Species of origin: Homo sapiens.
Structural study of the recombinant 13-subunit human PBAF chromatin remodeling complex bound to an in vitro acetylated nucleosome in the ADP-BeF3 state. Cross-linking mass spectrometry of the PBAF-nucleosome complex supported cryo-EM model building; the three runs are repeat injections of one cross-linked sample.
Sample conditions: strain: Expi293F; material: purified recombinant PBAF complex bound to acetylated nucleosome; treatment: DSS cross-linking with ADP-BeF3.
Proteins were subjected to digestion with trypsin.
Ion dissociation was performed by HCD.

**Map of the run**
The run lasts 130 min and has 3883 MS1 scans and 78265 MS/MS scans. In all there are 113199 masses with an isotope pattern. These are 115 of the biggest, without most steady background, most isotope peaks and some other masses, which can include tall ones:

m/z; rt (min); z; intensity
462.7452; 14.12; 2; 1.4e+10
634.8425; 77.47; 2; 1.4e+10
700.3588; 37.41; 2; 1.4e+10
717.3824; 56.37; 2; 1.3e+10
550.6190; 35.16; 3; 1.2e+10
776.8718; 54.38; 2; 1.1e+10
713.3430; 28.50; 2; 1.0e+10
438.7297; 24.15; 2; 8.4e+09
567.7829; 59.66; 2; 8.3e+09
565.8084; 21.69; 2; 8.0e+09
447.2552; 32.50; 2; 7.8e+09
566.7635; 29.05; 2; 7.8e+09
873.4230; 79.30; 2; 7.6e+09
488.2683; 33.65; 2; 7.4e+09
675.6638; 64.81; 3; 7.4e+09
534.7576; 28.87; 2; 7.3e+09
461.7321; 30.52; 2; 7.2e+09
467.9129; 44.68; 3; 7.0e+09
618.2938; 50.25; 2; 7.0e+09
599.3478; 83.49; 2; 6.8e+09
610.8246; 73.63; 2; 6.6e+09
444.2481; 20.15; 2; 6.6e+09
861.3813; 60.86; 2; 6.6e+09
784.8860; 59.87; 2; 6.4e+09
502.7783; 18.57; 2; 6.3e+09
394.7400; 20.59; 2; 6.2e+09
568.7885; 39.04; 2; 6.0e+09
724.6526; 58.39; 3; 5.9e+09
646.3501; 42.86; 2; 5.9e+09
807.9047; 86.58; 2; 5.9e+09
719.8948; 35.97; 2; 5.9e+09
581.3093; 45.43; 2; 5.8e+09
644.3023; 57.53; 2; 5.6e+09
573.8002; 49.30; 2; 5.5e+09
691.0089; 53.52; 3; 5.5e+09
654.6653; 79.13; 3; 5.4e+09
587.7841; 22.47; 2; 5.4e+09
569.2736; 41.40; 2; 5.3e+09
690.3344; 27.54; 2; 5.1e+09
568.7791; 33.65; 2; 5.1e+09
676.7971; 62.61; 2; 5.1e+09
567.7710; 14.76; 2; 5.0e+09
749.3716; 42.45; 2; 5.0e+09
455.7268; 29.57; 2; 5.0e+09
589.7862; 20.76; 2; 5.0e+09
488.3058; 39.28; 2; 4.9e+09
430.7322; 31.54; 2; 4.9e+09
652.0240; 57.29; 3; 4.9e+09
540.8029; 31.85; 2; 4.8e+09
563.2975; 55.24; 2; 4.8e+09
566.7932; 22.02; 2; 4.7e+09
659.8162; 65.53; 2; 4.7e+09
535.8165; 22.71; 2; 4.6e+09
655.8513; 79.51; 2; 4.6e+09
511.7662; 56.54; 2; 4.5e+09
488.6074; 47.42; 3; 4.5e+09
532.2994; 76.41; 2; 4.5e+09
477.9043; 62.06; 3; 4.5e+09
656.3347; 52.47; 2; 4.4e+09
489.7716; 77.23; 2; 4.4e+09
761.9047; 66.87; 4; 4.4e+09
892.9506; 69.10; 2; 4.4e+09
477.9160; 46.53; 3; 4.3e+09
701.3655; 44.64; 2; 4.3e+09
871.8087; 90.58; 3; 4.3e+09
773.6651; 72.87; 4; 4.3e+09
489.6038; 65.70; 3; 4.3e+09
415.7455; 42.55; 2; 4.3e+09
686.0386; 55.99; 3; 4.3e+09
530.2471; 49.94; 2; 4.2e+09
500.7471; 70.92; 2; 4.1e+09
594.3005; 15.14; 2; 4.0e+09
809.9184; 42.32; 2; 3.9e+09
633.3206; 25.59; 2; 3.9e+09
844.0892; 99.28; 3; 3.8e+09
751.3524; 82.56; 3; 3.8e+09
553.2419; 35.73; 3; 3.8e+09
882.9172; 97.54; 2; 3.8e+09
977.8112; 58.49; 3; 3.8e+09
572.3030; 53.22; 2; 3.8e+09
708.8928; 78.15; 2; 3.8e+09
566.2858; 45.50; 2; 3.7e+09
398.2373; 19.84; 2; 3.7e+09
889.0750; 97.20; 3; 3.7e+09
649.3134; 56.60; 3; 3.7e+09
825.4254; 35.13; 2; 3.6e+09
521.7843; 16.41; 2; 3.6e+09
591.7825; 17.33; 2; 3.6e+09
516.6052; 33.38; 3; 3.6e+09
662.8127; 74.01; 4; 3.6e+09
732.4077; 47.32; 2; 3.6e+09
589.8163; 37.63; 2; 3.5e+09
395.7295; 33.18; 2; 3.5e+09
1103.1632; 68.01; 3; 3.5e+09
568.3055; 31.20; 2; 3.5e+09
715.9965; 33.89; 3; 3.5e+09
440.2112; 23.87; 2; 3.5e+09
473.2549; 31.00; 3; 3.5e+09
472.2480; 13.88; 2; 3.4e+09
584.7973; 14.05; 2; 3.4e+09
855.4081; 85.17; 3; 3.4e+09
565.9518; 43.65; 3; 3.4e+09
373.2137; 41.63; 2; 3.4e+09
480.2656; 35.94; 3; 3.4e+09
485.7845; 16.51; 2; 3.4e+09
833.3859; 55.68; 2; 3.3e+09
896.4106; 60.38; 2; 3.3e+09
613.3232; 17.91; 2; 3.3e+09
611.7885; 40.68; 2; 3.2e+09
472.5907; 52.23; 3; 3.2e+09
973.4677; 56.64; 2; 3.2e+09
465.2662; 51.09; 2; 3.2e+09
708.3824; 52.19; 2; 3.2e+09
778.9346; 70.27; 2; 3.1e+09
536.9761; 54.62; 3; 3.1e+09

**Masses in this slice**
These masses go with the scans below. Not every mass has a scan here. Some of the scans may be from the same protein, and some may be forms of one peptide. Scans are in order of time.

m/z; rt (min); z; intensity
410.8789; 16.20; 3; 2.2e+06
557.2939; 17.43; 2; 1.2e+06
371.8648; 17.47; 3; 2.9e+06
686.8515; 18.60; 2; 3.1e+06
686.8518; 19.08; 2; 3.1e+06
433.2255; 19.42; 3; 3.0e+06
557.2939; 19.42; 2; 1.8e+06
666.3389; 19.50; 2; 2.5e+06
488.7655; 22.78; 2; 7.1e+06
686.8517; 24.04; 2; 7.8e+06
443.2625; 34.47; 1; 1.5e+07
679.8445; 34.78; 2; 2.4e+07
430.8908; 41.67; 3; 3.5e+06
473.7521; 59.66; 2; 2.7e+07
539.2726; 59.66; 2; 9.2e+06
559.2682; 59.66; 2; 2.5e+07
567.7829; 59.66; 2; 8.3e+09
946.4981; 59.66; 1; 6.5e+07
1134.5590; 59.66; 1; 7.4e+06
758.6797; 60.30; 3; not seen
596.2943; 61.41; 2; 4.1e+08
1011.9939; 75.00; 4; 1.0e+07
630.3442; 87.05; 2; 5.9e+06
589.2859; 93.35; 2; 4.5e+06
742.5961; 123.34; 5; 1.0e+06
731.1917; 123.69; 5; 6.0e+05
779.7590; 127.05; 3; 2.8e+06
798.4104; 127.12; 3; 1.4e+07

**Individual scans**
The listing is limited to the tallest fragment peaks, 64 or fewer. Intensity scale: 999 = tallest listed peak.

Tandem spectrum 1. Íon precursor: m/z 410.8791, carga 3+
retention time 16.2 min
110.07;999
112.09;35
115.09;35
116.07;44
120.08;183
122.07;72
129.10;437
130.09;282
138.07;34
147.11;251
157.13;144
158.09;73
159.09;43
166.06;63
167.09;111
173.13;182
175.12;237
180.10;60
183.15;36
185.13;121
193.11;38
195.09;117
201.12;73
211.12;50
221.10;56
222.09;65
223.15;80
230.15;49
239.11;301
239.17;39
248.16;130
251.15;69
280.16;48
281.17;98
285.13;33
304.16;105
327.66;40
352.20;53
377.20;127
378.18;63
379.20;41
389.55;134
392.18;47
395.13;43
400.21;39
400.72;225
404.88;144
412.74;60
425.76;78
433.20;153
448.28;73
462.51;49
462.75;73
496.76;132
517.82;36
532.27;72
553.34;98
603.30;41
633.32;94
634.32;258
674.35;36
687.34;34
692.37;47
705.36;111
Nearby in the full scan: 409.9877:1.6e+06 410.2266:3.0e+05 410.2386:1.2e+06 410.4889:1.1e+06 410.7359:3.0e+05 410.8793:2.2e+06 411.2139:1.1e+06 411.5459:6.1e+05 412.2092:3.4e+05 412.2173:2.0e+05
Fragment assignments:
m/z 110.07: Imm-H
m/z 116.07: y2-NH3^2+
m/z 120.08: Imm-F
m/z 129.10: y1-H2O
m/z 130.09: y1-NH3
m/z 147.11: y1
m/z 211.12: a2
m/z 221.10: b2-H2O
m/z 230.15: y2-H2O
m/z 239.11: b2
m/z 248.16: y2
m/z 352.20: b3
m/z 377.20: y9^3+
m/z 389.55: parent-CH4SO^3+
m/z 392.18: b6^2+
m/z 404.88: parent-H2O^3+
m/z 448.28: y4
m/z 496.76: y8^2+
Candidate sequences:
1. THLM[Oxidation]FHTVTK (confidence 0.99)
From: AT-rich interactive domain-containing protein 2 (ARID2, Q68CP9)

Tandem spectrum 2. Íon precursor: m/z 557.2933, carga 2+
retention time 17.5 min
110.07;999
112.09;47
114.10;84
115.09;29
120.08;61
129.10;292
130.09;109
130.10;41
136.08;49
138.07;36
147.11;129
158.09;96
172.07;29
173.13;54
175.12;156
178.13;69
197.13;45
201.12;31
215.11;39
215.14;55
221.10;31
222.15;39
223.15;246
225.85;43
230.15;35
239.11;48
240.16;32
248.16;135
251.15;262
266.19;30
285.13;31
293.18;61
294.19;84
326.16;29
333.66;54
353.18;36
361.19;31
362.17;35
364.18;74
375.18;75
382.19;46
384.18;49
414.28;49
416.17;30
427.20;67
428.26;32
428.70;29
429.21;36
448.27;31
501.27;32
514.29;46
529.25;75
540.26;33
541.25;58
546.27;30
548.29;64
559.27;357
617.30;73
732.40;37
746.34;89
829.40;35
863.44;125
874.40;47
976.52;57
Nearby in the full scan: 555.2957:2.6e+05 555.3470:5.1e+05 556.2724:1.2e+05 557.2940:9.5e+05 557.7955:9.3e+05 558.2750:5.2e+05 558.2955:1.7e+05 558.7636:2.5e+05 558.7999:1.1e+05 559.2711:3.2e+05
Against scan 1, the neutral mass is about 117.04 Da lighter. Recurring here: that scan's y1, y2 and y4. Moved by the same mass, divided by the ion's charge: scan 1's b6^2+ to 333.66 (b5^2+ here).
Fragment assignments:
m/z 110.07: Imm-H
m/z 120.08: Imm-F
m/z 129.10: y1-H2O
m/z 130.09: y1-NH3
m/z 147.11: y1
m/z 173.13: int TV-CO
m/z 201.12: int TV
m/z 221.10: int HT-H2O
m/z 223.15: a2
m/z 230.15: y2-H2O
m/z 239.11: int HT
m/z 248.16: y2
m/z 251.15: b2
m/z 285.13: int FH
m/z 333.66: b5^2+
m/z 364.18: b3-H2O
m/z 375.18: b6-H2O^2+
m/z 382.19: b3
m/z 384.18: b6^2+
m/z 416.17: int MFH
m/z 448.27: y4
m/z 501.27: a4
m/z 529.25: b4
m/z 548.29: parent-H2O^2+
m/z 732.40: y6
m/z 863.44: y7
m/z 976.52: y8
Candidate sequences:
1. HLMFHTVTK (confidence 0.99)
From: AT-rich interactive domain-containing protein 2 (ARID2, Q68CP9)

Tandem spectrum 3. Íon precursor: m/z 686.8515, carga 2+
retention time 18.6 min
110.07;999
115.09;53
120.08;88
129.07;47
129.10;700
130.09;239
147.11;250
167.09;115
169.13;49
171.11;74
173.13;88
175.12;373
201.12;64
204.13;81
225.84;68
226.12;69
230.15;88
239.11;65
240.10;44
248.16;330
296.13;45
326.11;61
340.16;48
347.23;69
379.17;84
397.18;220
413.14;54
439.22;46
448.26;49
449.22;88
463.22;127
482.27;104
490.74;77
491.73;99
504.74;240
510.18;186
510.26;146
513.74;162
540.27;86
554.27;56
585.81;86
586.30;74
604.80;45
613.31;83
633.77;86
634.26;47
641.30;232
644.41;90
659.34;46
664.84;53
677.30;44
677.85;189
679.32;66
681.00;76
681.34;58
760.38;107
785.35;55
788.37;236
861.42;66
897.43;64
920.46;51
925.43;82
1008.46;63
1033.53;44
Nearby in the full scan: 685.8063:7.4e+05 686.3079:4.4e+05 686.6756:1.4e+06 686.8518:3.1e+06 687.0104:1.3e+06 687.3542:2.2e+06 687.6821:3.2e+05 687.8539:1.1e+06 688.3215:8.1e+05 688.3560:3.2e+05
Relative to scan 2, this peptide measures about 259.12 Da heavier. Shared peaks include that scan's y1 and y2. Shifted by that mass, divided by the ion's charge: that scan's b2 to 510.26 (b4 here), b3 to 641.30 (b5 here), b4 to 788.37 (b6 here), b5^2+ to 463.22 (b7^2+ here), b6^2+ to 513.74 (b8^2+ here).
Fragment assignments:
m/z 110.07: Imm-H
m/z 120.08: Imm-F
m/z 129.10: y1-H2O
m/z 130.09: y1-NH3
m/z 147.11: y1
m/z 173.13: int TV-CO
m/z 201.12: int TV
m/z 230.15: y2-H2O
m/z 239.11: int HT
m/z 248.16: y2
m/z 296.13: int TH[Carbamidomethyl]
m/z 347.23: y3
m/z 379.17: b3-H2O
m/z 397.18: b3
m/z 463.22: b7^2+
m/z 482.27: a4
m/z 504.74: b8-H2O^2+
m/z 510.26: b4
m/z 513.74: b8^2+
m/z 554.27: b9-H2O^2+
m/z 585.81: y9^2+
m/z 604.80: b10-H2O^2+
m/z 613.31: a5
m/z 641.30: b5
m/z 677.85: parent-H2O^2+
m/z 760.38: a6
m/z 788.37: b6
m/z 897.43: a7
m/z 925.43: b7
m/z 1008.46: b8-H2O
Candidate sequences:
1. TTH[Carbamidomethyl]LMFHTVTK (confidence 0.65)
From: AT-rich interactive domain-containing protein 2 (ARID2, Q68CP9), if the peptide is right

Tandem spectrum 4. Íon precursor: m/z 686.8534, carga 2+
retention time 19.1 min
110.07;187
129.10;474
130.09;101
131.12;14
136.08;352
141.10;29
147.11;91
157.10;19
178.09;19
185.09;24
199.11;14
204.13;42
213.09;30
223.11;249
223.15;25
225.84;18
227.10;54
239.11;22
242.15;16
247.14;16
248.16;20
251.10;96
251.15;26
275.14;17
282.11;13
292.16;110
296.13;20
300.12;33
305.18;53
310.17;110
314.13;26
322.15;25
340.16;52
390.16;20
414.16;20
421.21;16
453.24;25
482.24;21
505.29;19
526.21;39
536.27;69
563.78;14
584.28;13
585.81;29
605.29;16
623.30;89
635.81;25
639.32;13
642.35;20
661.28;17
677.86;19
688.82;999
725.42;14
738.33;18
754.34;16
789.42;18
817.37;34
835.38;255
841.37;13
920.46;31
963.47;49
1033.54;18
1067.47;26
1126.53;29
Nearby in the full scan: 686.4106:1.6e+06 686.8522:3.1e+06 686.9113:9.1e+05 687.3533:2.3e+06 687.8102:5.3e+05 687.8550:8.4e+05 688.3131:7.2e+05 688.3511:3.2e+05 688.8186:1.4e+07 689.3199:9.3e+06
Fragment assignments:
m/z 110.07: Imm-H
m/z 129.10: y1-H2O
m/z 130.09: y1-NH3
m/z 147.11: y1
m/z 185.09: b2-H2O
m/z 248.16: y2
m/z 322.15: b3-H2O
m/z 340.16: b3
m/z 453.24: b4
m/z 584.28: b5
m/z 585.81: y9^2+
m/z 642.35: y5
m/z 789.42: y6
m/z 920.46: y7
m/z 1033.54: y8
Candidate sequences:
1. TTHLMFH[Carbamidomethyl]TVTK (confidence 0.25)
From: AT-rich interactive domain-containing protein 2 (ARID2, Q68CP9), if the peptide is right

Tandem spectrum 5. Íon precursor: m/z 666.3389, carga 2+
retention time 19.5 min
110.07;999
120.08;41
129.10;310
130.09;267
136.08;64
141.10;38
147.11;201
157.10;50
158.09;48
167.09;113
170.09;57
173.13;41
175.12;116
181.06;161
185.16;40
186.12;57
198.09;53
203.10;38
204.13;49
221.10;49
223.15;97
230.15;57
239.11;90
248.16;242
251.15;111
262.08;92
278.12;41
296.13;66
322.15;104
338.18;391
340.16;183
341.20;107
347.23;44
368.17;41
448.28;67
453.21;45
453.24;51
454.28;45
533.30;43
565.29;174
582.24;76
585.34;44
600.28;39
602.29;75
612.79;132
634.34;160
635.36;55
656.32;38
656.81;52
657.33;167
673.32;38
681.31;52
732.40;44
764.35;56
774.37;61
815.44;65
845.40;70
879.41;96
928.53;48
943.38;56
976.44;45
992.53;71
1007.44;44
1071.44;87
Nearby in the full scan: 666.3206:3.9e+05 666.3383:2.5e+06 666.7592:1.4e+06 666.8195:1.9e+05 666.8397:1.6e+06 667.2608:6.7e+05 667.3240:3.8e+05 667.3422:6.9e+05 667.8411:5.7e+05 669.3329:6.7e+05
Against scan 1, the neutral mass is about 101.05 Da heavier. The peaks in common include that scan's y1, y2 and y4. Moved by the same mass: scan 1's b2 to 340.16 (b3 here), b3 to 453.24 (b4 here).
Fragment assignments:
m/z 110.07: Imm-H
m/z 120.08: Imm-F
m/z 129.10: y1-H2O
m/z 130.09: y1-NH3
m/z 147.11: y1
m/z 203.10: b2
m/z 221.10: int TH-H2O
m/z 223.15: int HL-CO
m/z 230.15: y2-H2O
m/z 239.11: int TH
m/z 248.16: y2
m/z 251.15: int HL
m/z 322.15: b3-H2O
m/z 340.16: b3
m/z 347.23: y3
m/z 448.28: y4
m/z 453.24: b4
m/z 565.29: y9^2+
m/z 585.34: y5
m/z 600.28: b5
m/z 634.34: parent-CH4SO^2+
m/z 657.33: parent-H2O^2+
m/z 732.40: y6
m/z 815.44: y7-CH4SO
m/z 928.53: y8-CH4SO
m/z 992.53: y8
Candidate sequences:
1. TTHLM[Oxidation]FHTVTK (confidence 0.99)
From: AT-rich interactive domain-containing protein 2 (ARID2, Q68CP9)
Likely co-fragmented peptide: NM[Oxidation]QDM[Oxidation]VEDYR, 2+, precursor 666.76. Ions: b2 262.08, y2 338.18, y3 453.21, y5 681.31, y7 943.38, y8 1071.44

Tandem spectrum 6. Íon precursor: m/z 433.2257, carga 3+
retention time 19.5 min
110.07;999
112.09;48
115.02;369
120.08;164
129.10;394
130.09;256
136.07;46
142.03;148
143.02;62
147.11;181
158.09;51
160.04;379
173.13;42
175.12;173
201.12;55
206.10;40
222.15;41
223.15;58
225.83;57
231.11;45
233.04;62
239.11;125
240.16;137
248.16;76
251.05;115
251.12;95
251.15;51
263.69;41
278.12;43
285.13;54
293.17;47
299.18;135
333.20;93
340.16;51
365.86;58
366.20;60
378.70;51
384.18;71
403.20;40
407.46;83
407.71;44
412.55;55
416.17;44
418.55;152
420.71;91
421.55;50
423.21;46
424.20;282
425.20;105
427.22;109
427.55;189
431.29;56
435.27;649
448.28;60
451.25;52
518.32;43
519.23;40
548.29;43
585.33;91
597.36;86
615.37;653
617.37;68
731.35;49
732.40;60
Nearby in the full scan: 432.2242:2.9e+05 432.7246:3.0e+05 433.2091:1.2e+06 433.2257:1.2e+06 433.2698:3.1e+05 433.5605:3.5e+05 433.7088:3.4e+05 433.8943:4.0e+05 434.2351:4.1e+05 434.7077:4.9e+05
Fragment assignments: none
Candidate sequences: not identified

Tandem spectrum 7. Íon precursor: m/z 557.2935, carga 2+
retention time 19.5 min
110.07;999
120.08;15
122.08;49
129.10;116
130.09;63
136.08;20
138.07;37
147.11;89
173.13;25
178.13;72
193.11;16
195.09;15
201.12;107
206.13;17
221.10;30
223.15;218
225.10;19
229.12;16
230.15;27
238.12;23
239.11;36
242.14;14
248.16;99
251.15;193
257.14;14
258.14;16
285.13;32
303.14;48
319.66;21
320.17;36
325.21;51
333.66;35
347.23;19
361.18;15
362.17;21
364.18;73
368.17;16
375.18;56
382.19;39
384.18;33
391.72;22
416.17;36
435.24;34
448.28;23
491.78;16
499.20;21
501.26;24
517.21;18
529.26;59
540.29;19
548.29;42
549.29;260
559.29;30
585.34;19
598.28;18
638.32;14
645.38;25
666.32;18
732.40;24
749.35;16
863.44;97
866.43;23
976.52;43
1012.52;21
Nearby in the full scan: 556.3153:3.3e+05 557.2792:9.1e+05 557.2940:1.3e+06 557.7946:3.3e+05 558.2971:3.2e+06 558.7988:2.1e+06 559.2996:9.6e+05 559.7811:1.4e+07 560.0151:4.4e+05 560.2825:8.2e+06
Same precursor as scan 2, but 2 min later. Shared peaks include that scan's b5^2+, b6^2+, y1, y2, y4, y6, y7 and y8.
Fragment assignments:
m/z 110.07: Imm-H
m/z 120.08: Imm-F
m/z 129.10: y1-H2O
m/z 130.09: y1-NH3
m/z 147.11: y1
m/z 173.13: int TV-CO
m/z 201.12: int TV
m/z 221.10: int HT-H2O
m/z 223.15: a2
m/z 230.15: y2-H2O
m/z 239.11: int HT
m/z 248.16: y2
m/z 251.15: b2
m/z 257.14: int FH-CO
m/z 285.13: int FH
m/z 333.66: b5^2+
m/z 347.23: y3
m/z 364.18: b3-H2O
m/z 375.18: b6-H2O^2+
m/z 382.19: b3
m/z 384.18: b6^2+
m/z 416.17: int MFH
m/z 448.28: y4
m/z 501.26: a4
m/z 529.26: b4
m/z 548.29: parent-H2O^2+
m/z 585.34: y5
m/z 638.32: a5
m/z 666.32: b5
m/z 732.40: y6
m/z 749.35: b6-H2O
m/z 863.44: y7
m/z 866.43: b7
m/z 976.52: y8
Candidate sequences:
1. HLMFHTVTK (confidence 0.99)
From: AT-rich interactive domain-containing protein 2 (ARID2, Q68CP9)

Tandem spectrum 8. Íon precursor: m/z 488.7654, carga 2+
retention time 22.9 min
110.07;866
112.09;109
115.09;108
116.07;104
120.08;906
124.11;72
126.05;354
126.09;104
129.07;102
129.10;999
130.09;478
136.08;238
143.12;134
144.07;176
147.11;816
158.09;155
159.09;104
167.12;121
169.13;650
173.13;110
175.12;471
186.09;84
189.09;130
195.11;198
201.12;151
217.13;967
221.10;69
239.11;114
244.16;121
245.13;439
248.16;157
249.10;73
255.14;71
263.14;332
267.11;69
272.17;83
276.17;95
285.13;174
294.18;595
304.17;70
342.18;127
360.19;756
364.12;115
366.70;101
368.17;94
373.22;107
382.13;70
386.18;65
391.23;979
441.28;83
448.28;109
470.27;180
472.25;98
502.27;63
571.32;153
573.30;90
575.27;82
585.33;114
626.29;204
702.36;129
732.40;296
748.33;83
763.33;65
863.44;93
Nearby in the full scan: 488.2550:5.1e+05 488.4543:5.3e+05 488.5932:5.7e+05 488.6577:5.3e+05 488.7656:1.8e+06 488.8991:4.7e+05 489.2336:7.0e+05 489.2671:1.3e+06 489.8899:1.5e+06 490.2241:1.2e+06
Relative to scan 2, the neutral mass is about 137.06 Da lighter. The peaks in common include scan 2's y1, y2, y4, y6 and y7. Shifted by that mass: scan 2's b3 to 245.13 (b2 here).
Fragment assignments:
m/z 110.07: Imm-H
m/z 120.08: Imm-F
m/z 129.10: y1-H2O
m/z 130.09: y1-NH3
m/z 147.11: y1
m/z 217.13: a2
m/z 245.13: b2
m/z 248.16: y2
m/z 366.70: y6^2+
m/z 368.17: int FHT-H2O
m/z 386.18: int FHT
m/z 448.28: y4
m/z 585.33: y5
m/z 732.40: y6
m/z 863.44: y7
Candidate sequences:
1. LMFHTVTK (confidence 0.99)
From: AT-rich interactive domain-containing protein 2 (ARID2, Q68CP9)

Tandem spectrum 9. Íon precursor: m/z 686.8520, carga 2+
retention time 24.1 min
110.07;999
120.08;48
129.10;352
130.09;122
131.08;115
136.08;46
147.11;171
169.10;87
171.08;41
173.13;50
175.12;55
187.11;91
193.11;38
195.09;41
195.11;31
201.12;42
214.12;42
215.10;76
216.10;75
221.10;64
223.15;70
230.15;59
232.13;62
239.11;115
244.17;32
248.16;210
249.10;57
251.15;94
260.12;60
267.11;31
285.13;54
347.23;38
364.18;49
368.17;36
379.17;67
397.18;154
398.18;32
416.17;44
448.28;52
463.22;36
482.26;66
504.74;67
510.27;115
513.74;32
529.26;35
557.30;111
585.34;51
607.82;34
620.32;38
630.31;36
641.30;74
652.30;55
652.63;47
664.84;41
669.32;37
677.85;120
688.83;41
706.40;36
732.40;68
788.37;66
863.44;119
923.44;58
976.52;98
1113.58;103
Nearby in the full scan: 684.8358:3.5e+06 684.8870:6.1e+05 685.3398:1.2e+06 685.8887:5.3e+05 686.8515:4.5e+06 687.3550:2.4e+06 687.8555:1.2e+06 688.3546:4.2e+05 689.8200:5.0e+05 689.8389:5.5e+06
Compared with scan 5, the neutral mass is about 41.03 Da heavier. Shared peaks include scan 5's y1, y2, y3, y4, y5 and y6. Shifted by that mass: that scan's b5 to 641.30.
Fragment assignments:
m/z 110.07: Imm-H
m/z 120.08: Imm-F
m/z 129.10: y1-H2O
m/z 130.09: y1-NH3
m/z 131.08: a1
m/z 147.11: y1
m/z 173.13: int TV-CO
m/z 201.12: int TV
m/z 221.10: int TH-H2O
m/z 223.15: int HL-CO
m/z 230.15: y2-H2O
m/z 232.13: a2
m/z 239.11: int TH
m/z 248.16: y2
m/z 251.15: int HL
m/z 260.12: b2
m/z 285.13: int FH
m/z 347.23: y3
m/z 379.17: b3-H2O
m/z 397.18: b3
m/z 416.17: int MFH
m/z 448.28: y4
m/z 463.22: b7^2+
m/z 504.74: b8-H2O^2+
m/z 510.27: b4
m/z 513.74: b8^2+
m/z 529.26: int HLMF
m/z 557.30: y9^2+
m/z 585.34: y5
m/z 607.82: y10^2+
m/z 641.30: b5
m/z 677.85: parent-H2O^2+
m/z 732.40: y6
m/z 788.37: b6
m/z 863.44: y7
m/z 976.52: y8
m/z 1113.58: y9
Candidate sequences:
1. [Carbamidomethyl]-TTHLMFHTVTK (confidence 0.85)
From: AT-rich interactive domain-containing protein 2 (ARID2, Q68CP9)

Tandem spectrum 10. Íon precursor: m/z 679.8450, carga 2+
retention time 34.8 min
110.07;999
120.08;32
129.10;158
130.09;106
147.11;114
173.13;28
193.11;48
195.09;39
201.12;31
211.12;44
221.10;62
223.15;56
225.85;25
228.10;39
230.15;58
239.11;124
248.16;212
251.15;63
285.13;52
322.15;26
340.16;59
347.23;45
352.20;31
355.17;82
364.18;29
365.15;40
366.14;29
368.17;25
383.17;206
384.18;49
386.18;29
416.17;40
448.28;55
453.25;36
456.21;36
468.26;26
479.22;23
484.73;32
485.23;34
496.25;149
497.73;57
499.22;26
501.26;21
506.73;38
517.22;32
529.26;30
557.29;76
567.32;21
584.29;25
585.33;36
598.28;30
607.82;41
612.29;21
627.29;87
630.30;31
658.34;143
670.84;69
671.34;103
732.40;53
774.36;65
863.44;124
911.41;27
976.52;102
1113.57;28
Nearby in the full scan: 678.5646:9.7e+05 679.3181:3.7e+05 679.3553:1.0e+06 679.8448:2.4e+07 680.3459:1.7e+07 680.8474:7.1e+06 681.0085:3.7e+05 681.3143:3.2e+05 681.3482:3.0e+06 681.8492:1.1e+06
Compared with scan 9, the neutral mass is about 14.01 Da lighter. Shared peaks include that scan's y4, y5, y6, y7, y8, y9, y9^2+ and y10^2+. Moved by the same mass, divided by the ion's charge: that scan's b3 to 383.17, b4 to 496.25, b5 to 627.29, b6 to 774.36, b7^2+ to 456.21.
Fragment assignments:
m/z 110.07: Imm-H
m/z 120.08: Imm-F
m/z 129.10: y1-H2O
m/z 130.09: y1-NH3
m/z 147.11: y1
m/z 173.13: int TV-CO
m/z 201.12: int TV
m/z 211.12: int TH-CO
m/z 221.10: int TH-H2O
m/z 223.15: int HL-CO
m/z 228.10: b2-H2O
m/z 230.15: y2-H2O
m/z 239.11: int TH
m/z 248.16: y2
m/z 251.15: int HL
m/z 285.13: int FH
m/z 347.23: y3
m/z 352.20: int THL
m/z 355.17: a3
m/z 365.15: b3-H2O
m/z 368.17: int FHT-H2O
m/z 383.17: b3
m/z 386.18: int FHT
m/z 416.17: int MFH
m/z 448.28: y4
m/z 456.21: b7^2+
m/z 468.26: a4
m/z 496.25: b4
m/z 497.73: b8-H2O^2+
m/z 506.73: b8^2+
m/z 517.22: int MFHT
m/z 529.26: int HLMF
m/z 557.29: y9^2+
m/z 567.32: y5-H2O
m/z 585.33: y5
m/z 607.82: y10^2+
m/z 627.29: b5
m/z 670.84: parent-H2O^2+
m/z 671.34: parent-NH3^2+
m/z 732.40: y6
m/z 774.36: b6
m/z 863.44: y7
m/z 911.41: b7
m/z 976.52: y8
m/z 1113.57: y9
Candidate sequences:
1. [Carbamyl]-TTHLMFHTVTK (confidence 0.85)
From: AT-rich interactive domain-containing protein 2 (ARID2, Q68CP9)

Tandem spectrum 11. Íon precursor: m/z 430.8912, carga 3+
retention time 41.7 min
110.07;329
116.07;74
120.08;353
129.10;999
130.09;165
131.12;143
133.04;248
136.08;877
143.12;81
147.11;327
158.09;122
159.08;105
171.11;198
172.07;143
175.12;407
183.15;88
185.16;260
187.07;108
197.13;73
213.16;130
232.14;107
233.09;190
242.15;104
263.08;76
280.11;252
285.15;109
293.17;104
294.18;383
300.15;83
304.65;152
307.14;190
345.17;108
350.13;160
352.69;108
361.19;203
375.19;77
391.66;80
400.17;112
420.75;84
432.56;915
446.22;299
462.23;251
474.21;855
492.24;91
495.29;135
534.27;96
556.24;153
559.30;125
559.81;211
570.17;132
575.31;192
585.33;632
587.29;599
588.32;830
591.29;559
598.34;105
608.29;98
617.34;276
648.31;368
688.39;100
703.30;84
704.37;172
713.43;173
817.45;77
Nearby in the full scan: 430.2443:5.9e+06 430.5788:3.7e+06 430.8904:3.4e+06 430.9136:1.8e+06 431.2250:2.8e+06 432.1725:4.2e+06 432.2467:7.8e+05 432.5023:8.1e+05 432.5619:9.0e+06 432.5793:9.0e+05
Fragment assignments:
m/z 129.10: y1-H2O
m/z 130.09: y1-NH3
m/z 133.04: Imm-C(cam)
m/z 147.11: y1
m/z 285.15: int LGN
m/z 307.14: y2
m/z 345.17: b3
m/z 352.69: y6^2+
m/z 446.22: a4
m/z 474.21: b4
m/z 534.27: y4
m/z 559.30: a5
m/z 587.29: b5
m/z 591.29: y5
m/z 704.37: y6
Candidate sequences:
1. RGMEILGNLC[Carbamidomethyl]K (confidence 0.99)
From: AT-rich interactive domain-containing protein 2 (ARID2, Q68CP9)

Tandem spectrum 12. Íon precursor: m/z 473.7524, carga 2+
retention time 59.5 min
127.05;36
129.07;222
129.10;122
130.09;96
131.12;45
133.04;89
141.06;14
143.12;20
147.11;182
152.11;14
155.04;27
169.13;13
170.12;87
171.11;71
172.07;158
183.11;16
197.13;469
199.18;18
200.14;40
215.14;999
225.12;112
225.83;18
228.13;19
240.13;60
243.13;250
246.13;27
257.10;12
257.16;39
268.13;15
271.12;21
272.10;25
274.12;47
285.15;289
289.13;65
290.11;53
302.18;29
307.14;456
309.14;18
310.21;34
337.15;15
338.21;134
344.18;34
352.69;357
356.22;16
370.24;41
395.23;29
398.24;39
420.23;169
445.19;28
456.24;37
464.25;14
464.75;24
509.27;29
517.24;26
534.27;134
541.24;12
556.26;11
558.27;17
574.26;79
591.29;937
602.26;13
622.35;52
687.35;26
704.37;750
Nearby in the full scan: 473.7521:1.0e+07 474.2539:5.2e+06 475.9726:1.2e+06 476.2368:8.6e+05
Compared with scan 11, this peptide measures about 344.16 Da lighter. Recurring here: that scan's y1, y2, y4, y5, y6 and y6^2+. Shifted by that mass: that scan's b5 to 243.13 (b2 here).
Fragment assignments:
m/z 129.10: y1-H2O
m/z 130.09: y1-NH3
m/z 133.04: Imm-C(cam)
m/z 143.12: int LG-CO
m/z 147.11: y1
m/z 171.11: int LG
m/z 172.07: int GN
m/z 200.14: int NL-CO
m/z 215.14: a2
m/z 225.12: b2-H2O
m/z 228.13: int NL
m/z 243.13: b2
m/z 246.13: int LC[Carbamidomethyl]-CO
m/z 274.12: int LC[Carbamidomethyl]
m/z 285.15: int LGN
m/z 289.13: y2-H2O
m/z 290.11: y2-NH3
m/z 307.14: y2
m/z 338.21: b3-H2O
m/z 344.18: y6-NH3^2+
m/z 352.69: y6^2+
m/z 356.22: b3
m/z 395.23: b4-H2O
m/z 398.24: int ILGN
m/z 420.23: y3
m/z 445.19: int GNLC[Carbamidomethyl]
m/z 464.75: parent-H2O^2+
m/z 509.27: b5-H2O
m/z 517.24: y4-NH3
m/z 534.27: y4
m/z 574.26: y5-NH3
m/z 591.29: y5
m/z 622.35: b6-H2O
m/z 687.35: y6-NH3
m/z 704.37: y6
Candidate sequences:
1. EILGNLC[Carbamidomethyl]K (confidence 0.99)
From: AT-rich interactive domain-containing protein 2 (ARID2, Q68CP9)

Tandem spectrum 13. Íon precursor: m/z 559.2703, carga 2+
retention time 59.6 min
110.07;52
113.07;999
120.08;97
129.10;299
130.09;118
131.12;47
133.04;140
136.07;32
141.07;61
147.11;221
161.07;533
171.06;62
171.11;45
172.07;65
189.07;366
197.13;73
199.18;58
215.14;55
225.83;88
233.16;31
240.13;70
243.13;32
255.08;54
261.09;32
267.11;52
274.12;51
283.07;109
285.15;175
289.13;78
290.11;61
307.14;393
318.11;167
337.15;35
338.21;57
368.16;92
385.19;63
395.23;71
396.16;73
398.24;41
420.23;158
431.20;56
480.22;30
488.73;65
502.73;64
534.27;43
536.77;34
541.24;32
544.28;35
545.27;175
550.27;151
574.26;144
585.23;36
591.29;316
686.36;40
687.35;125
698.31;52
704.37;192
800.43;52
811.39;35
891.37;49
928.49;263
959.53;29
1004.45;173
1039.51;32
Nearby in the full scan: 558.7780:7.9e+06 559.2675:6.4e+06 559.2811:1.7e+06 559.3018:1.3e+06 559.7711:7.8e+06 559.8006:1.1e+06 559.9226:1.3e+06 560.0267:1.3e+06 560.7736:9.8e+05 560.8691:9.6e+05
Fragment assignments:
m/z 129.10: y1-H2O
m/z 130.09: y1-NH3
m/z 133.04: Imm-C(cam)
m/z 147.11: y1
m/z 161.07: a2
m/z 171.06: b2-H2O
m/z 189.07: b2
m/z 289.13: y2-H2O
m/z 290.11: a3
m/z 307.14: y2
m/z 318.11: b3
m/z 420.23: y3
m/z 431.20: b4
m/z 544.28: b5
m/z 550.27: parent-H2O^2+
m/z 574.26: y5
m/z 687.35: y6
m/z 698.31: b7
m/z 800.43: y7
m/z 811.39: b8
Candidate sequences:
1. GMEILGN[Ammonia-loss]LC[Carbamidomethyl]K (confidence 0.35)
From: AT-rich interactive domain-containing protein 2 (ARID2, Q68CP9), if the peptide is right

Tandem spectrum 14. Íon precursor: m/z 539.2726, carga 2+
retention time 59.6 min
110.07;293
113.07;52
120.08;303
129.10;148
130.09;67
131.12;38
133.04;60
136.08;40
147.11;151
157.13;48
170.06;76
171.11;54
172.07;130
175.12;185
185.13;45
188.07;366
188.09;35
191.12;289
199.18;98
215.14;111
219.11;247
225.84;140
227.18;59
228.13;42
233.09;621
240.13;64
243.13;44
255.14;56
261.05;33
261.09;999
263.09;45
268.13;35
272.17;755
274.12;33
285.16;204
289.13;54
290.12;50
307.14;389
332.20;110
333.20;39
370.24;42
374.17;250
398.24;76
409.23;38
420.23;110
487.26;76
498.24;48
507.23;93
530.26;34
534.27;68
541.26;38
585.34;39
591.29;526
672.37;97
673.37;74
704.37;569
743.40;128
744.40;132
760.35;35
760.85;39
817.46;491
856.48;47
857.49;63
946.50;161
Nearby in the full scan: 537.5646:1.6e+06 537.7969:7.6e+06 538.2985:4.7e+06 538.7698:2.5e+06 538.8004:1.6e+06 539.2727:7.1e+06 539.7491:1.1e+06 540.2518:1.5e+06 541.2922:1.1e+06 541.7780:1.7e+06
Against scan 12, this peptide measures about 131.04 Da heavier. The two peak together, so the shorter may have broken off the longer in the ion source. Shared peaks include scan 12's y1, y2, y3, y4, y5 and y6. Shifted by that mass: scan 12's b2 to 374.17 (b3 here), b3 to 487.26 (b4 here).
Fragment assignments:
m/z 129.10: y1-H2O
m/z 130.09: y1-NH3
m/z 133.04: Imm-C(cam)
m/z 147.11: y1
m/z 171.11: int LG
m/z 172.07: int GN
m/z 199.18: int IL-CO
m/z 215.14: int EI-CO
m/z 227.18: int IL
m/z 228.13: int NL
m/z 233.09: a2
m/z 243.13: int EI
m/z 261.09: b2
m/z 285.16: int LGN
m/z 289.13: y2-H2O
m/z 290.12: y2-NH3
m/z 307.14: y2
m/z 374.17: b3
m/z 398.24: int ILGN
m/z 409.23: y7^2+
m/z 420.23: y3
m/z 487.26: b4
m/z 530.26: parent-H2O^2+
m/z 534.27: y4
m/z 591.29: y5
m/z 704.37: y6
m/z 817.46: y7
m/z 946.50: y8
Candidate sequences:
1. MEILGNLC[Carbamidomethyl]K (confidence 0.99)
From: AT-rich interactive domain-containing protein 2 (ARID2, Q68CP9)

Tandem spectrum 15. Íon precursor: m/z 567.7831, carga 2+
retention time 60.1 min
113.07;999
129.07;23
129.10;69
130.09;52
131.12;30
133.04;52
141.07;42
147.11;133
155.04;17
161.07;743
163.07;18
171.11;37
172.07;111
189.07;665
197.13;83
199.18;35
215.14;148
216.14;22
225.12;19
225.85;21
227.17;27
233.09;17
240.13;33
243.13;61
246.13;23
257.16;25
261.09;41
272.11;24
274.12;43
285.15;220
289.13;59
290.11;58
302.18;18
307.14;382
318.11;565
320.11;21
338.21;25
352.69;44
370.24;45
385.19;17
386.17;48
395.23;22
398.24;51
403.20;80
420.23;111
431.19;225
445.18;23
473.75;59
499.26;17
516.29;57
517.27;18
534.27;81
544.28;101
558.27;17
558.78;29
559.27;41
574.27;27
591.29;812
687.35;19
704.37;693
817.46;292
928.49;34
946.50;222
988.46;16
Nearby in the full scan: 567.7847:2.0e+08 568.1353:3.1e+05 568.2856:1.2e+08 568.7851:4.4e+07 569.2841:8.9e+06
Compared with scan 14, the neutral mass is about 57.02 Da heavier. The two peak together, so the shorter may have broken off the longer in the ion source. Recurring here: scan 14's y1, y2, y3, y4, y5, y6, y7 and y8. Shifted by that mass: that scan's b2 to 318.11 (b3 here), b3 to 431.19 (b4 here), b4 to 544.28 (b5 here).
Fragment assignments:
m/z 129.10: y1-H2O
m/z 130.09: y1-NH3
m/z 133.04: Imm-C(cam)
m/z 147.11: y1
m/z 161.07: a2
m/z 171.11: int LG
m/z 172.07: int GN
m/z 189.07: b2
m/z 199.18: int IL-CO
m/z 215.14: int EI-CO
m/z 225.12: int EI-H2O
m/z 227.17: int IL
m/z 233.09: int ME-CO
m/z 243.13: int EI
m/z 246.13: int LC[Carbamidomethyl]-CO
m/z 261.09: int ME
m/z 274.12: int LC[Carbamidomethyl]
m/z 285.15: int LGN
m/z 289.13: y2-H2O
m/z 290.11: a3
m/z 307.14: y2
m/z 318.11: b3
m/z 352.69: y6^2+
m/z 398.24: int ILGN
m/z 403.20: y3-NH3
m/z 420.23: y3
m/z 431.19: b4
m/z 445.18: int GNLC[Carbamidomethyl]
m/z 473.75: y8^2+
m/z 516.29: a5
m/z 534.27: y4
m/z 544.28: b5
m/z 558.78: parent-H2O^2+
m/z 559.27: parent-NH3^2+
m/z 574.27: y5-NH3
m/z 591.29: y5
m/z 687.35: y6-NH3
m/z 704.37: y6
m/z 817.46: y7
m/z 928.49: y8-H2O
m/z 946.50: y8
m/z 988.46: b9
Candidate sequences:
1. GMEILGNLC[Carbamidomethyl]K (confidence 0.99)
From: AT-rich interactive domain-containing protein 2 (ARID2, Q68CP9)

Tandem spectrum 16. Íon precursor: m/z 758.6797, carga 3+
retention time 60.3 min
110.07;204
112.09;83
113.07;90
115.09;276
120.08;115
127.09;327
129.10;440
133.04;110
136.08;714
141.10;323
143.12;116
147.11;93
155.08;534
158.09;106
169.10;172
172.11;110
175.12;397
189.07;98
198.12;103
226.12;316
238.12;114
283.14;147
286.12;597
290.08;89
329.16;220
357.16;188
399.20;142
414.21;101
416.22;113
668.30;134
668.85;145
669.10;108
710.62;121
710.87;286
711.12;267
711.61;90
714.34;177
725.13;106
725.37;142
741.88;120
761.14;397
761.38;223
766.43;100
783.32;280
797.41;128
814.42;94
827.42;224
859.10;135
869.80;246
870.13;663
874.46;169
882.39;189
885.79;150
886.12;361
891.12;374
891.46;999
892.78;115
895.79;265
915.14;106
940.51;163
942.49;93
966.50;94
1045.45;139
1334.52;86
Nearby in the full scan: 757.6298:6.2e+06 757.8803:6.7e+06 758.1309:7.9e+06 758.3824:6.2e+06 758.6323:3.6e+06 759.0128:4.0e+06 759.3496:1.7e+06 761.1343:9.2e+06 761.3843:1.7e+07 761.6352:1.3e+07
Fragment assignments:
m/z 112.09: Imm-R-NH3
m/z 133.04: Imm-C(cam)
m/z 136.08: Imm-Y
m/z 158.09: y1-NH3
m/z 175.12: y1
m/z 414.21: b8^2+
m/z 668.30: y5
m/z 714.34: b7
m/z 783.32: y6
m/z 827.42: b8
m/z 882.39: y7
m/z 940.51: b9
m/z 1045.45: y8
m/z 1334.52: y10
Candidate sequences:
1. KAEDNGVLIC[Carbamidomethyl]EYVDQDSYR (confidence 0.90)
From: AT-rich interactive domain-containing protein 2 (ARID2, Q68CP9)

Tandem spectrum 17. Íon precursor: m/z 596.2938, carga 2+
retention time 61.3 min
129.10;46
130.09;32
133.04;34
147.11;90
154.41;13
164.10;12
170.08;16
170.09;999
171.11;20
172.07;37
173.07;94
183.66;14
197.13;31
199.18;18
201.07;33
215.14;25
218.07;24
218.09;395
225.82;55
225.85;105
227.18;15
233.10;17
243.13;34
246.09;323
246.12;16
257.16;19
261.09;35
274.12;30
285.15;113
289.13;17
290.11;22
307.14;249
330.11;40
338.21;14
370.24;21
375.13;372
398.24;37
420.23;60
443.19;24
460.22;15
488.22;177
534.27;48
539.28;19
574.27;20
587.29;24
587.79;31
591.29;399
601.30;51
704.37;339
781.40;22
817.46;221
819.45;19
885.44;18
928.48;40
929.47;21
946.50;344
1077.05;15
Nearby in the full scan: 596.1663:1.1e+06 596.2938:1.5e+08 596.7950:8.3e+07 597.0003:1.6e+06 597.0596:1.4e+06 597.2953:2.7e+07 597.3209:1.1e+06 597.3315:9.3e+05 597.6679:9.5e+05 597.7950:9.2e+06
Compared with scan 15, the neutral mass is about 57.02 Da heavier. The peaks in common include that scan's y1, y2, y3, y4, y5, y6, y7 and y8. Shifted by that mass: scan 15's b2 to 246.09, b3 to 375.13, b4 to 488.22, b5 to 601.30.
Fragment assignments:
m/z 129.10: y1-H2O
m/z 130.09: y1-NH3
m/z 133.04: Imm-C(cam)
m/z 147.11: y1
m/z 171.11: int LG
m/z 172.07: int GN
m/z 199.18: int IL-CO
m/z 215.14: int EI-CO
m/z 218.09: a2
m/z 227.18: int IL
m/z 233.10: int ME-CO
m/z 243.13: int EI
m/z 246.09: b2
m/z 261.09: int ME
m/z 274.12: int LC[Carbamidomethyl]
m/z 285.15: int LGN
m/z 289.13: y2-H2O
m/z 290.11: y2-NH3
m/z 307.14: y2
m/z 375.13: b3
m/z 398.24: int ILGN
m/z 420.23: y3
m/z 488.22: b4
m/z 534.27: y4
m/z 539.28: y9^2+
m/z 587.29: parent-H2O^2+
m/z 587.79: parent-H2O^2+ 13C
m/z 591.29: y5
m/z 601.30: b5
m/z 704.37: y6
m/z 817.46: y7
m/z 885.44: b8
m/z 929.47: y8-NH3
m/z 946.50: y8
Candidate sequences:
1. [Carbamidomethyl]-GMEILGNLC[Carbamidomethyl]K (confidence 0.85)
From: AT-rich interactive domain-containing protein 2 (ARID2, Q68CP9)

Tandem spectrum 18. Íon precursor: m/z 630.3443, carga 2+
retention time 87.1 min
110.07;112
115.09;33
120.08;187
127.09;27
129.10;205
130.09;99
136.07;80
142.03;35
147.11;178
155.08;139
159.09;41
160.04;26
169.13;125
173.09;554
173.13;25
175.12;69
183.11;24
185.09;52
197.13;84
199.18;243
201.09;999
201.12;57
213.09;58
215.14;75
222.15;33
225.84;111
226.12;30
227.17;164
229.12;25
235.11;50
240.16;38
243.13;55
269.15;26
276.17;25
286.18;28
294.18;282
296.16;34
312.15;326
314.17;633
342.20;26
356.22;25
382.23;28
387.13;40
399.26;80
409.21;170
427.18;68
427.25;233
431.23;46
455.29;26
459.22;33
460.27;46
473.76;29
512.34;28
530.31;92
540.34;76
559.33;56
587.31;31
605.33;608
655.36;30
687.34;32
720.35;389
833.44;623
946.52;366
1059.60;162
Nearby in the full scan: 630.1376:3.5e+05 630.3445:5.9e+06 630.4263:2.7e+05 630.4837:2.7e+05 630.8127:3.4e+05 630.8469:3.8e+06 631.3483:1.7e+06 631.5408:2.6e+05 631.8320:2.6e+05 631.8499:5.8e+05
Fragment assignments:
m/z 120.08: Imm-F
m/z 129.10: y1-H2O
m/z 130.09: y1-NH3
m/z 147.11: y1
m/z 169.13: int PV-CO
m/z 173.09: a2
m/z 185.09: int DP-CO
m/z 197.13: int PV
m/z 199.18: int LL-CO
m/z 201.09: b2
m/z 213.09: int DP
m/z 215.14: int EL-CO
m/z 227.17: int LL
m/z 229.12: int LD
m/z 243.13: int EL
m/z 276.17: y2-H2O
m/z 286.18: a3
m/z 294.18: y2
m/z 296.16: b3-H2O
m/z 312.15: int DPV
m/z 314.17: b3
m/z 342.20: int LLD
m/z 356.22: int ELL
m/z 399.26: a4
m/z 409.21: y3
m/z 427.18: int DPVD
m/z 427.25: b4
m/z 455.29: int LLLD
m/z 459.22: int PVDF
m/z 473.76: y8^2+
m/z 530.31: y9^2+
m/z 587.31: y5-H2O
m/z 605.33: y5
m/z 655.36: b6
m/z 720.35: y6
m/z 833.44: y7
m/z 946.52: y8
m/z 1059.60: y9
Candidate sequences:
1. AELLLDPVDFK (confidence 0.99)
From: AT-rich interactive domain-containing protein 2 (ARID2, Q68CP9)

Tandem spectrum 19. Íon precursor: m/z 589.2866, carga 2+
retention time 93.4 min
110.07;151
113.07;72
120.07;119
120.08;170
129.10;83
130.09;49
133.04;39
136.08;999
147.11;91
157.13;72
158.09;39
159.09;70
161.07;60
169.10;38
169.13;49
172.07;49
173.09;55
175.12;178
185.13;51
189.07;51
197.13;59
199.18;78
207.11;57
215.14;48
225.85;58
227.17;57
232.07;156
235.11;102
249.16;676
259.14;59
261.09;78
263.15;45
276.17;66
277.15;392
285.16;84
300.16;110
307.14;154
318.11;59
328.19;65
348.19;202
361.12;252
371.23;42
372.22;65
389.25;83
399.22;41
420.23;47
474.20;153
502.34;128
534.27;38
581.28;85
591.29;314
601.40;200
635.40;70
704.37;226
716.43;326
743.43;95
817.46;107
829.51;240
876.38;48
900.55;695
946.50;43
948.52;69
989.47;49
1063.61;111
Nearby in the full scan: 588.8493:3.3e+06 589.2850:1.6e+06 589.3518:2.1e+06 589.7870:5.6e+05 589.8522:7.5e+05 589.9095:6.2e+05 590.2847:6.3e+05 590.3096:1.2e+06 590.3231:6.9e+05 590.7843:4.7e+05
Against scan 17, the neutral mass is about 14.01 Da lighter. The peaks in common include that scan's y1, y2, y3, y4, y5, y6, y7 and y8. Moved by the same mass: that scan's b2 to 232.07, b3 to 361.12, b4 to 474.20.
Fragment assignments:
m/z 129.10: y1-H2O
m/z 130.09: y1-NH3
m/z 133.04: Imm-C(cam)
m/z 147.11: y1
m/z 232.07: b2
m/z 307.14: y2
m/z 361.12: b3
m/z 420.23: y3
m/z 474.20: b4
m/z 534.27: y4
m/z 591.29: y5
m/z 704.37: y6
m/z 817.46: y7
m/z 946.50: y8
Candidate sequences:
1. [Carbamyl]-GMEILGNLC[Carbamidomethyl]K (confidence 0.85)
From: AT-rich interactive domain-containing protein 2 (ARID2, Q68CP9)

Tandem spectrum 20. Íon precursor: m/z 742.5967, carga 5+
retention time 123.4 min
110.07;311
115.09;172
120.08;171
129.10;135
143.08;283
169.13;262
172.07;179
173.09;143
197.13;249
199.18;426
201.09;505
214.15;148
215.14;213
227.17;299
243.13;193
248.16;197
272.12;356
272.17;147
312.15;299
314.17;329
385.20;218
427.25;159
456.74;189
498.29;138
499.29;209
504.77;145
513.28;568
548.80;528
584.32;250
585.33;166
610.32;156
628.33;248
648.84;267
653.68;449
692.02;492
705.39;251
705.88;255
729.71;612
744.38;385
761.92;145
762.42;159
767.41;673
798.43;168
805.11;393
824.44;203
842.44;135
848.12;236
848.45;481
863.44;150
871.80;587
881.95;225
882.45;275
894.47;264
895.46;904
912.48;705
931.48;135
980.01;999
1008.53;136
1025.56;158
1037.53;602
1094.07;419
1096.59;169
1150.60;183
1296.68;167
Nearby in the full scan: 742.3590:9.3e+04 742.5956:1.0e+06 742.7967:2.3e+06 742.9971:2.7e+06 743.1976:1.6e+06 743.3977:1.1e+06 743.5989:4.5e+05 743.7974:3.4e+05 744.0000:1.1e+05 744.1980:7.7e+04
Fragment assignments:
m/z 110.07: Imm-H
m/z 115.09: int AA-CO
m/z 120.08: Imm-F
m/z 129.10: y1-H2O
m/z 143.08: int AA
m/z 169.13: int PV-CO
m/z 172.07: int GN
m/z 173.09: int AE-CO
m/z 197.13: int PV
m/z 199.18: int LL-CO
m/z 201.09: int AE
m/z 214.15: a2
m/z 215.14: int TL
m/z 227.17: int LL
m/z 243.13: int EL
m/z 248.16: y2
m/z 272.12: int AAE
m/z 312.15: int DPV
m/z 314.17: int AEL
m/z 385.20: int IAAE
m/z 585.33: y5
m/z 610.32: b6-H2O
m/z 628.33: b6
m/z 653.68: y16^3+
m/z 692.02: y17^3+
m/z 729.71: y18^3+
m/z 767.41: y19^3+
m/z 798.43: b8
m/z 805.11: y20^3+
m/z 824.44: y13^2+
m/z 848.12: y21^3+
m/z 848.45: y21^3+ 13C
m/z 863.44: y7
m/z 871.80: y22^3+
m/z 881.95: y14^2+
m/z 882.45: y14^2+ 13C
m/z 894.47: b9-H2O
m/z 895.46: b9-NH3
m/z 912.48: b9
m/z 931.48: y15^2+
m/z 980.01: y16^2+
m/z 1008.53: b10-NH3
m/z 1025.56: b10
m/z 1037.53: y17^2+
m/z 1094.07: y18^2+
m/z 1096.59: b11
m/z 1150.60: y19^2+
m/z 1296.68: b13
Candidate sequences:
1. QLGLDTLGNIAAELLLDPVDFKTTH[Carbamidomethyl]LMFHTVTK (confidence 0.35)
2. QLGLDTLGNIAAELLLDPVDFK[Carbamidomethyl]TTHLMFHTVTK (confidence 0.35)
Same sequence; the site is what is uncertain.
From: AT-rich interactive domain-containing protein 2 (ARID2, Q68CP9), if the peptide is right

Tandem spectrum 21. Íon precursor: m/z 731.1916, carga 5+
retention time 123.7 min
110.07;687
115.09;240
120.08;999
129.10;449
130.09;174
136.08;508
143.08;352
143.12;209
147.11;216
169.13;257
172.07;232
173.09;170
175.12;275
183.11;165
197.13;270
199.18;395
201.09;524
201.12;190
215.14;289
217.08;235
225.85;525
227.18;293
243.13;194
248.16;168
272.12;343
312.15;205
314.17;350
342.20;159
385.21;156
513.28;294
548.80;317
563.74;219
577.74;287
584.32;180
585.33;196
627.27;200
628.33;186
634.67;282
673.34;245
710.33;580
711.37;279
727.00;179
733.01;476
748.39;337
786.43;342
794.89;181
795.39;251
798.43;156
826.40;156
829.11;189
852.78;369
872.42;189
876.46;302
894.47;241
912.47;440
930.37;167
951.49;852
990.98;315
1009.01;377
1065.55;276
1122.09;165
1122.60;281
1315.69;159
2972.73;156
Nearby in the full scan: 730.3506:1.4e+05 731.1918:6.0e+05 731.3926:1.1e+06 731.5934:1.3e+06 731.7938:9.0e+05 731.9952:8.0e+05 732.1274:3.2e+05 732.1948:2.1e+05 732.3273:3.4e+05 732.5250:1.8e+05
Relative to scan 9, this peptide measures about 2279.23 Da heavier. Shared peaks include that scan's y1, y2 and y5.
Fragment assignments:
m/z 110.07: Imm-H
m/z 120.08: Imm-F
m/z 129.10: y1-H2O
m/z 130.09: y1-NH3
m/z 147.11: y1
m/z 248.16: y2
m/z 272.12: int AAE
m/z 312.15: int DPV
m/z 314.17: int AEL
m/z 342.20: int LLD
m/z 385.21: int IAAE
m/z 585.33: y5
m/z 628.33: b6
m/z 634.67: y16^3+
m/z 748.39: y19^3+
m/z 798.43: b8
m/z 829.11: y21^3+
m/z 852.78: y22^3+
m/z 876.46: y23^3+
m/z 894.47: b9-H2O
m/z 912.47: b9
m/z 951.49: y16^2+
m/z 1009.01: y17^2+
m/z 1065.55: y18^2+
m/z 1122.09: y19^2+
m/z 1122.60: y19^2+ 13C
m/z 1315.69: y11
Candidate sequences:
1. QLGLDTLGNIAAELLLDPVDFKTTHLMFHTVTK (confidence 0.90)
From: AT-rich interactive domain-containing protein 2 (ARID2, Q68CP9)

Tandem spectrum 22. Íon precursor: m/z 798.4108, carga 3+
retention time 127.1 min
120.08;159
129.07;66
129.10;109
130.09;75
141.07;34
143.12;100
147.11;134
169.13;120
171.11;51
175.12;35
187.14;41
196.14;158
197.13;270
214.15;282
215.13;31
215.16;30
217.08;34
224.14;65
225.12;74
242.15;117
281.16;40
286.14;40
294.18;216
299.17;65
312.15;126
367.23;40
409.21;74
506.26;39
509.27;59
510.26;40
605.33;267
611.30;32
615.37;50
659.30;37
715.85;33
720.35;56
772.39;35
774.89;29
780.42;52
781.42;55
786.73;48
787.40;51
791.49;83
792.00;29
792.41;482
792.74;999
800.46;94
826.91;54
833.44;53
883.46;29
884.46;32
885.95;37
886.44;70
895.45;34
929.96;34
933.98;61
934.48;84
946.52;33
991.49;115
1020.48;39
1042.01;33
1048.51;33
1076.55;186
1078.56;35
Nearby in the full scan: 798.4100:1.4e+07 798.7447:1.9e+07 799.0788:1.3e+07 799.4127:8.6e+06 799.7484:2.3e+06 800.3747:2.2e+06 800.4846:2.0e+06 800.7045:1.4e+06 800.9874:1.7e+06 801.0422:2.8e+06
Compared with scan 18, the neutral mass is about 1133.54 Da heavier. Shared peaks include scan 18's y1, y2, y3, y5, y6, y7 and y8.
Fragment assignments:
m/z 120.08: Imm-F
m/z 129.10: y1-H2O
m/z 130.09: y1-NH3
m/z 143.12: int LG-CO
m/z 147.11: y1
m/z 169.13: int PV-CO
m/z 171.11: int LG
m/z 197.13: int PV
m/z 214.15: a2
m/z 217.08: int DT
m/z 224.14: b2-H2O
m/z 225.12: b2-NH3
m/z 242.15: b2
m/z 281.16: b3-H2O
m/z 286.14: int GLD
m/z 294.18: y2
m/z 299.17: b3
m/z 312.15: int DPV
m/z 409.21: y3
m/z 509.27: b5-H2O
m/z 510.26: b5-NH3
m/z 605.33: y5
m/z 611.30: b6-NH3
m/z 720.35: y6
m/z 780.42: b8-H2O
m/z 781.42: b8-NH3
m/z 792.41: parent-H2O^3+
m/z 792.74: parent-NH3^3+
m/z 826.91: y15^2+
m/z 833.44: y7
m/z 883.46: y16^2+
m/z 895.45: b9-NH3
m/z 933.98: y17^2+
m/z 934.48: y17^2+ 13C
m/z 946.52: y8
m/z 991.49: y18^2+
m/z 1076.55: y20^2+
Candidate sequences:
1. QLGLDTLGNIAAELLLDPVDFK and a calcium ion in place of two protons (+37.947 Da), position not fixed by the fragments (confidence 0.90)
From: AT-rich interactive domain-containing protein 2 (ARID2, Q68CP9)

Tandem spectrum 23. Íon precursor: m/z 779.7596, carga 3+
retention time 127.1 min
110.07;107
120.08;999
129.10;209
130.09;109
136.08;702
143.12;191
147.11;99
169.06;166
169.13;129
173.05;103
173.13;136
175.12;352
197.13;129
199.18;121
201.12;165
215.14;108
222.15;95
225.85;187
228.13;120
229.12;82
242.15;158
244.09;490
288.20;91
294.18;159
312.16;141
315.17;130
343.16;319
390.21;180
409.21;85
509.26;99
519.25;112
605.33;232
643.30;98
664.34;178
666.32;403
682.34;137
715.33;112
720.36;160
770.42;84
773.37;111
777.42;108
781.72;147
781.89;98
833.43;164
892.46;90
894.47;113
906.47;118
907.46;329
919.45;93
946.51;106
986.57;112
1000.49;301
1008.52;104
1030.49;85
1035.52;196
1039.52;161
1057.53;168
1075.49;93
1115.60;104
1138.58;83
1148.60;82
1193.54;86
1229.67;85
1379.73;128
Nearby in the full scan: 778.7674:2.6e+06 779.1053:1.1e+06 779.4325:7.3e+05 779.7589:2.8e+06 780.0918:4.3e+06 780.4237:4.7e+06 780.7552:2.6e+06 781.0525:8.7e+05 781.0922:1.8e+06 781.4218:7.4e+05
Fragment assignments:
m/z 120.08: Imm-F
m/z 129.10: y1-H2O
m/z 130.09: y1-NH3
m/z 147.11: y1
m/z 242.15: b2
m/z 294.18: y2
m/z 312.16: int DPV
m/z 409.21: y3
m/z 605.33: y5
m/z 720.36: y6
m/z 770.42: y14^2+
m/z 833.43: y7
m/z 894.47: b9-H2O
Candidate sequences:
1. QLGLDTLGNIAAE[Dehydrated]LLLDPVDFK (confidence 0.25)
2. QLGLD[Dehydrated]TLGNIAAELLLDPVDFK (confidence 0.05)
Same sequence; the site is what is uncertain.
From: AT-rich interactive domain-containing protein 2 (ARID2, Q68CP9), if the peptide is right

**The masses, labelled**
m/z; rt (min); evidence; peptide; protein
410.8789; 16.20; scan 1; THLM[Oxidation]FHTVTK; ARID2
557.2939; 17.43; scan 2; HLMFHTVTK; ARID2
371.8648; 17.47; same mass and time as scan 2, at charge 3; HLMFHTVTK; ARID2
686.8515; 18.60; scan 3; TTH[Carbamidomethyl]LMFHTVTK (uncertain); ARID2, if the peptide is right
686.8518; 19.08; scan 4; TTHLMFH[Carbamidomethyl]TVTK (only a guess); ARID2, if the peptide is right
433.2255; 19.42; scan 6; unassigned; -
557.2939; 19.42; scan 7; HLMFHTVTK; ARID2
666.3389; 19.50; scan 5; TTHLM[Oxidation]FHTVTK; ARID2
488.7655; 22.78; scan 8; LMFHTVTK; ARID2
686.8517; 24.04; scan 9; [Carbamidomethyl]-TTHLMFHTVTK; ARID2
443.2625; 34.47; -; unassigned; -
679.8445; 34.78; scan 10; [Carbamyl]-TTHLMFHTVTK; ARID2
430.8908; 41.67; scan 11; RGMEILGNLC[Carbamidomethyl]K; ARID2
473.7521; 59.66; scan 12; EILGNLC[Carbamidomethyl]K; ARID2
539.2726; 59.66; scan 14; MEILGNLC[Carbamidomethyl]K; ARID2
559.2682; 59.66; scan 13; GMEILGN[Ammonia-loss]LC[Carbamidomethyl]K (only a guess); ARID2, if the peptide is right
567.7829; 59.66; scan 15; GMEILGNLC[Carbamidomethyl]K; ARID2
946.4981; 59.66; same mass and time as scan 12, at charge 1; EILGNLC[Carbamidomethyl]K; ARID2
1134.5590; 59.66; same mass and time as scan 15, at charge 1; GMEILGNLC[Carbamidomethyl]K; ARID2
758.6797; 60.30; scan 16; KAEDNGVLIC[Carbamidomethyl]EYVDQDSYR; ARID2
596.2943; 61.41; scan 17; [Carbamidomethyl]-GMEILGNLC[Carbamidomethyl]K; ARID2
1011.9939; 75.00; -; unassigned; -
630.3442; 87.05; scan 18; AELLLDPVDFK; ARID2
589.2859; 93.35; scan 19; [Carbamyl]-GMEILGNLC[Carbamidomethyl]K; ARID2
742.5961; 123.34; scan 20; QLGLDTLGNIAAELLLDPVDFKTTH[Carbamidomethyl]LMFHTVTK (only a guess); ARID2, if the peptide is right
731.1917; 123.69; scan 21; QLGLDTLGNIAAELLLDPVDFKTTHLMFHTVTK; ARID2
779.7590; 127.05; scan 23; QLGLDTLGNIAAE[Dehydrated]LLLDPVDFK (only a guess); ARID2, if the peptide is right
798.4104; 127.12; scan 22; QLGLDTLGNIAAELLLDPVDFK with a calcium ion in place of two protons (+37.947 Da) (unlocalised); ARID2

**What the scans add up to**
- Scans 1, 2, 5, 7, 8, 9, 10, 11, 12, 14, 15, 16, 17, 18, 19, 21 and 22: 12 peptides of AT-rich interactive domain-containing protein 2 (ARID2, Q68CP9). These scans cover residues 329-361 and 373-401 of its 1835 residues. Scans 3, 4, 13, 20 and 23 may belong here too.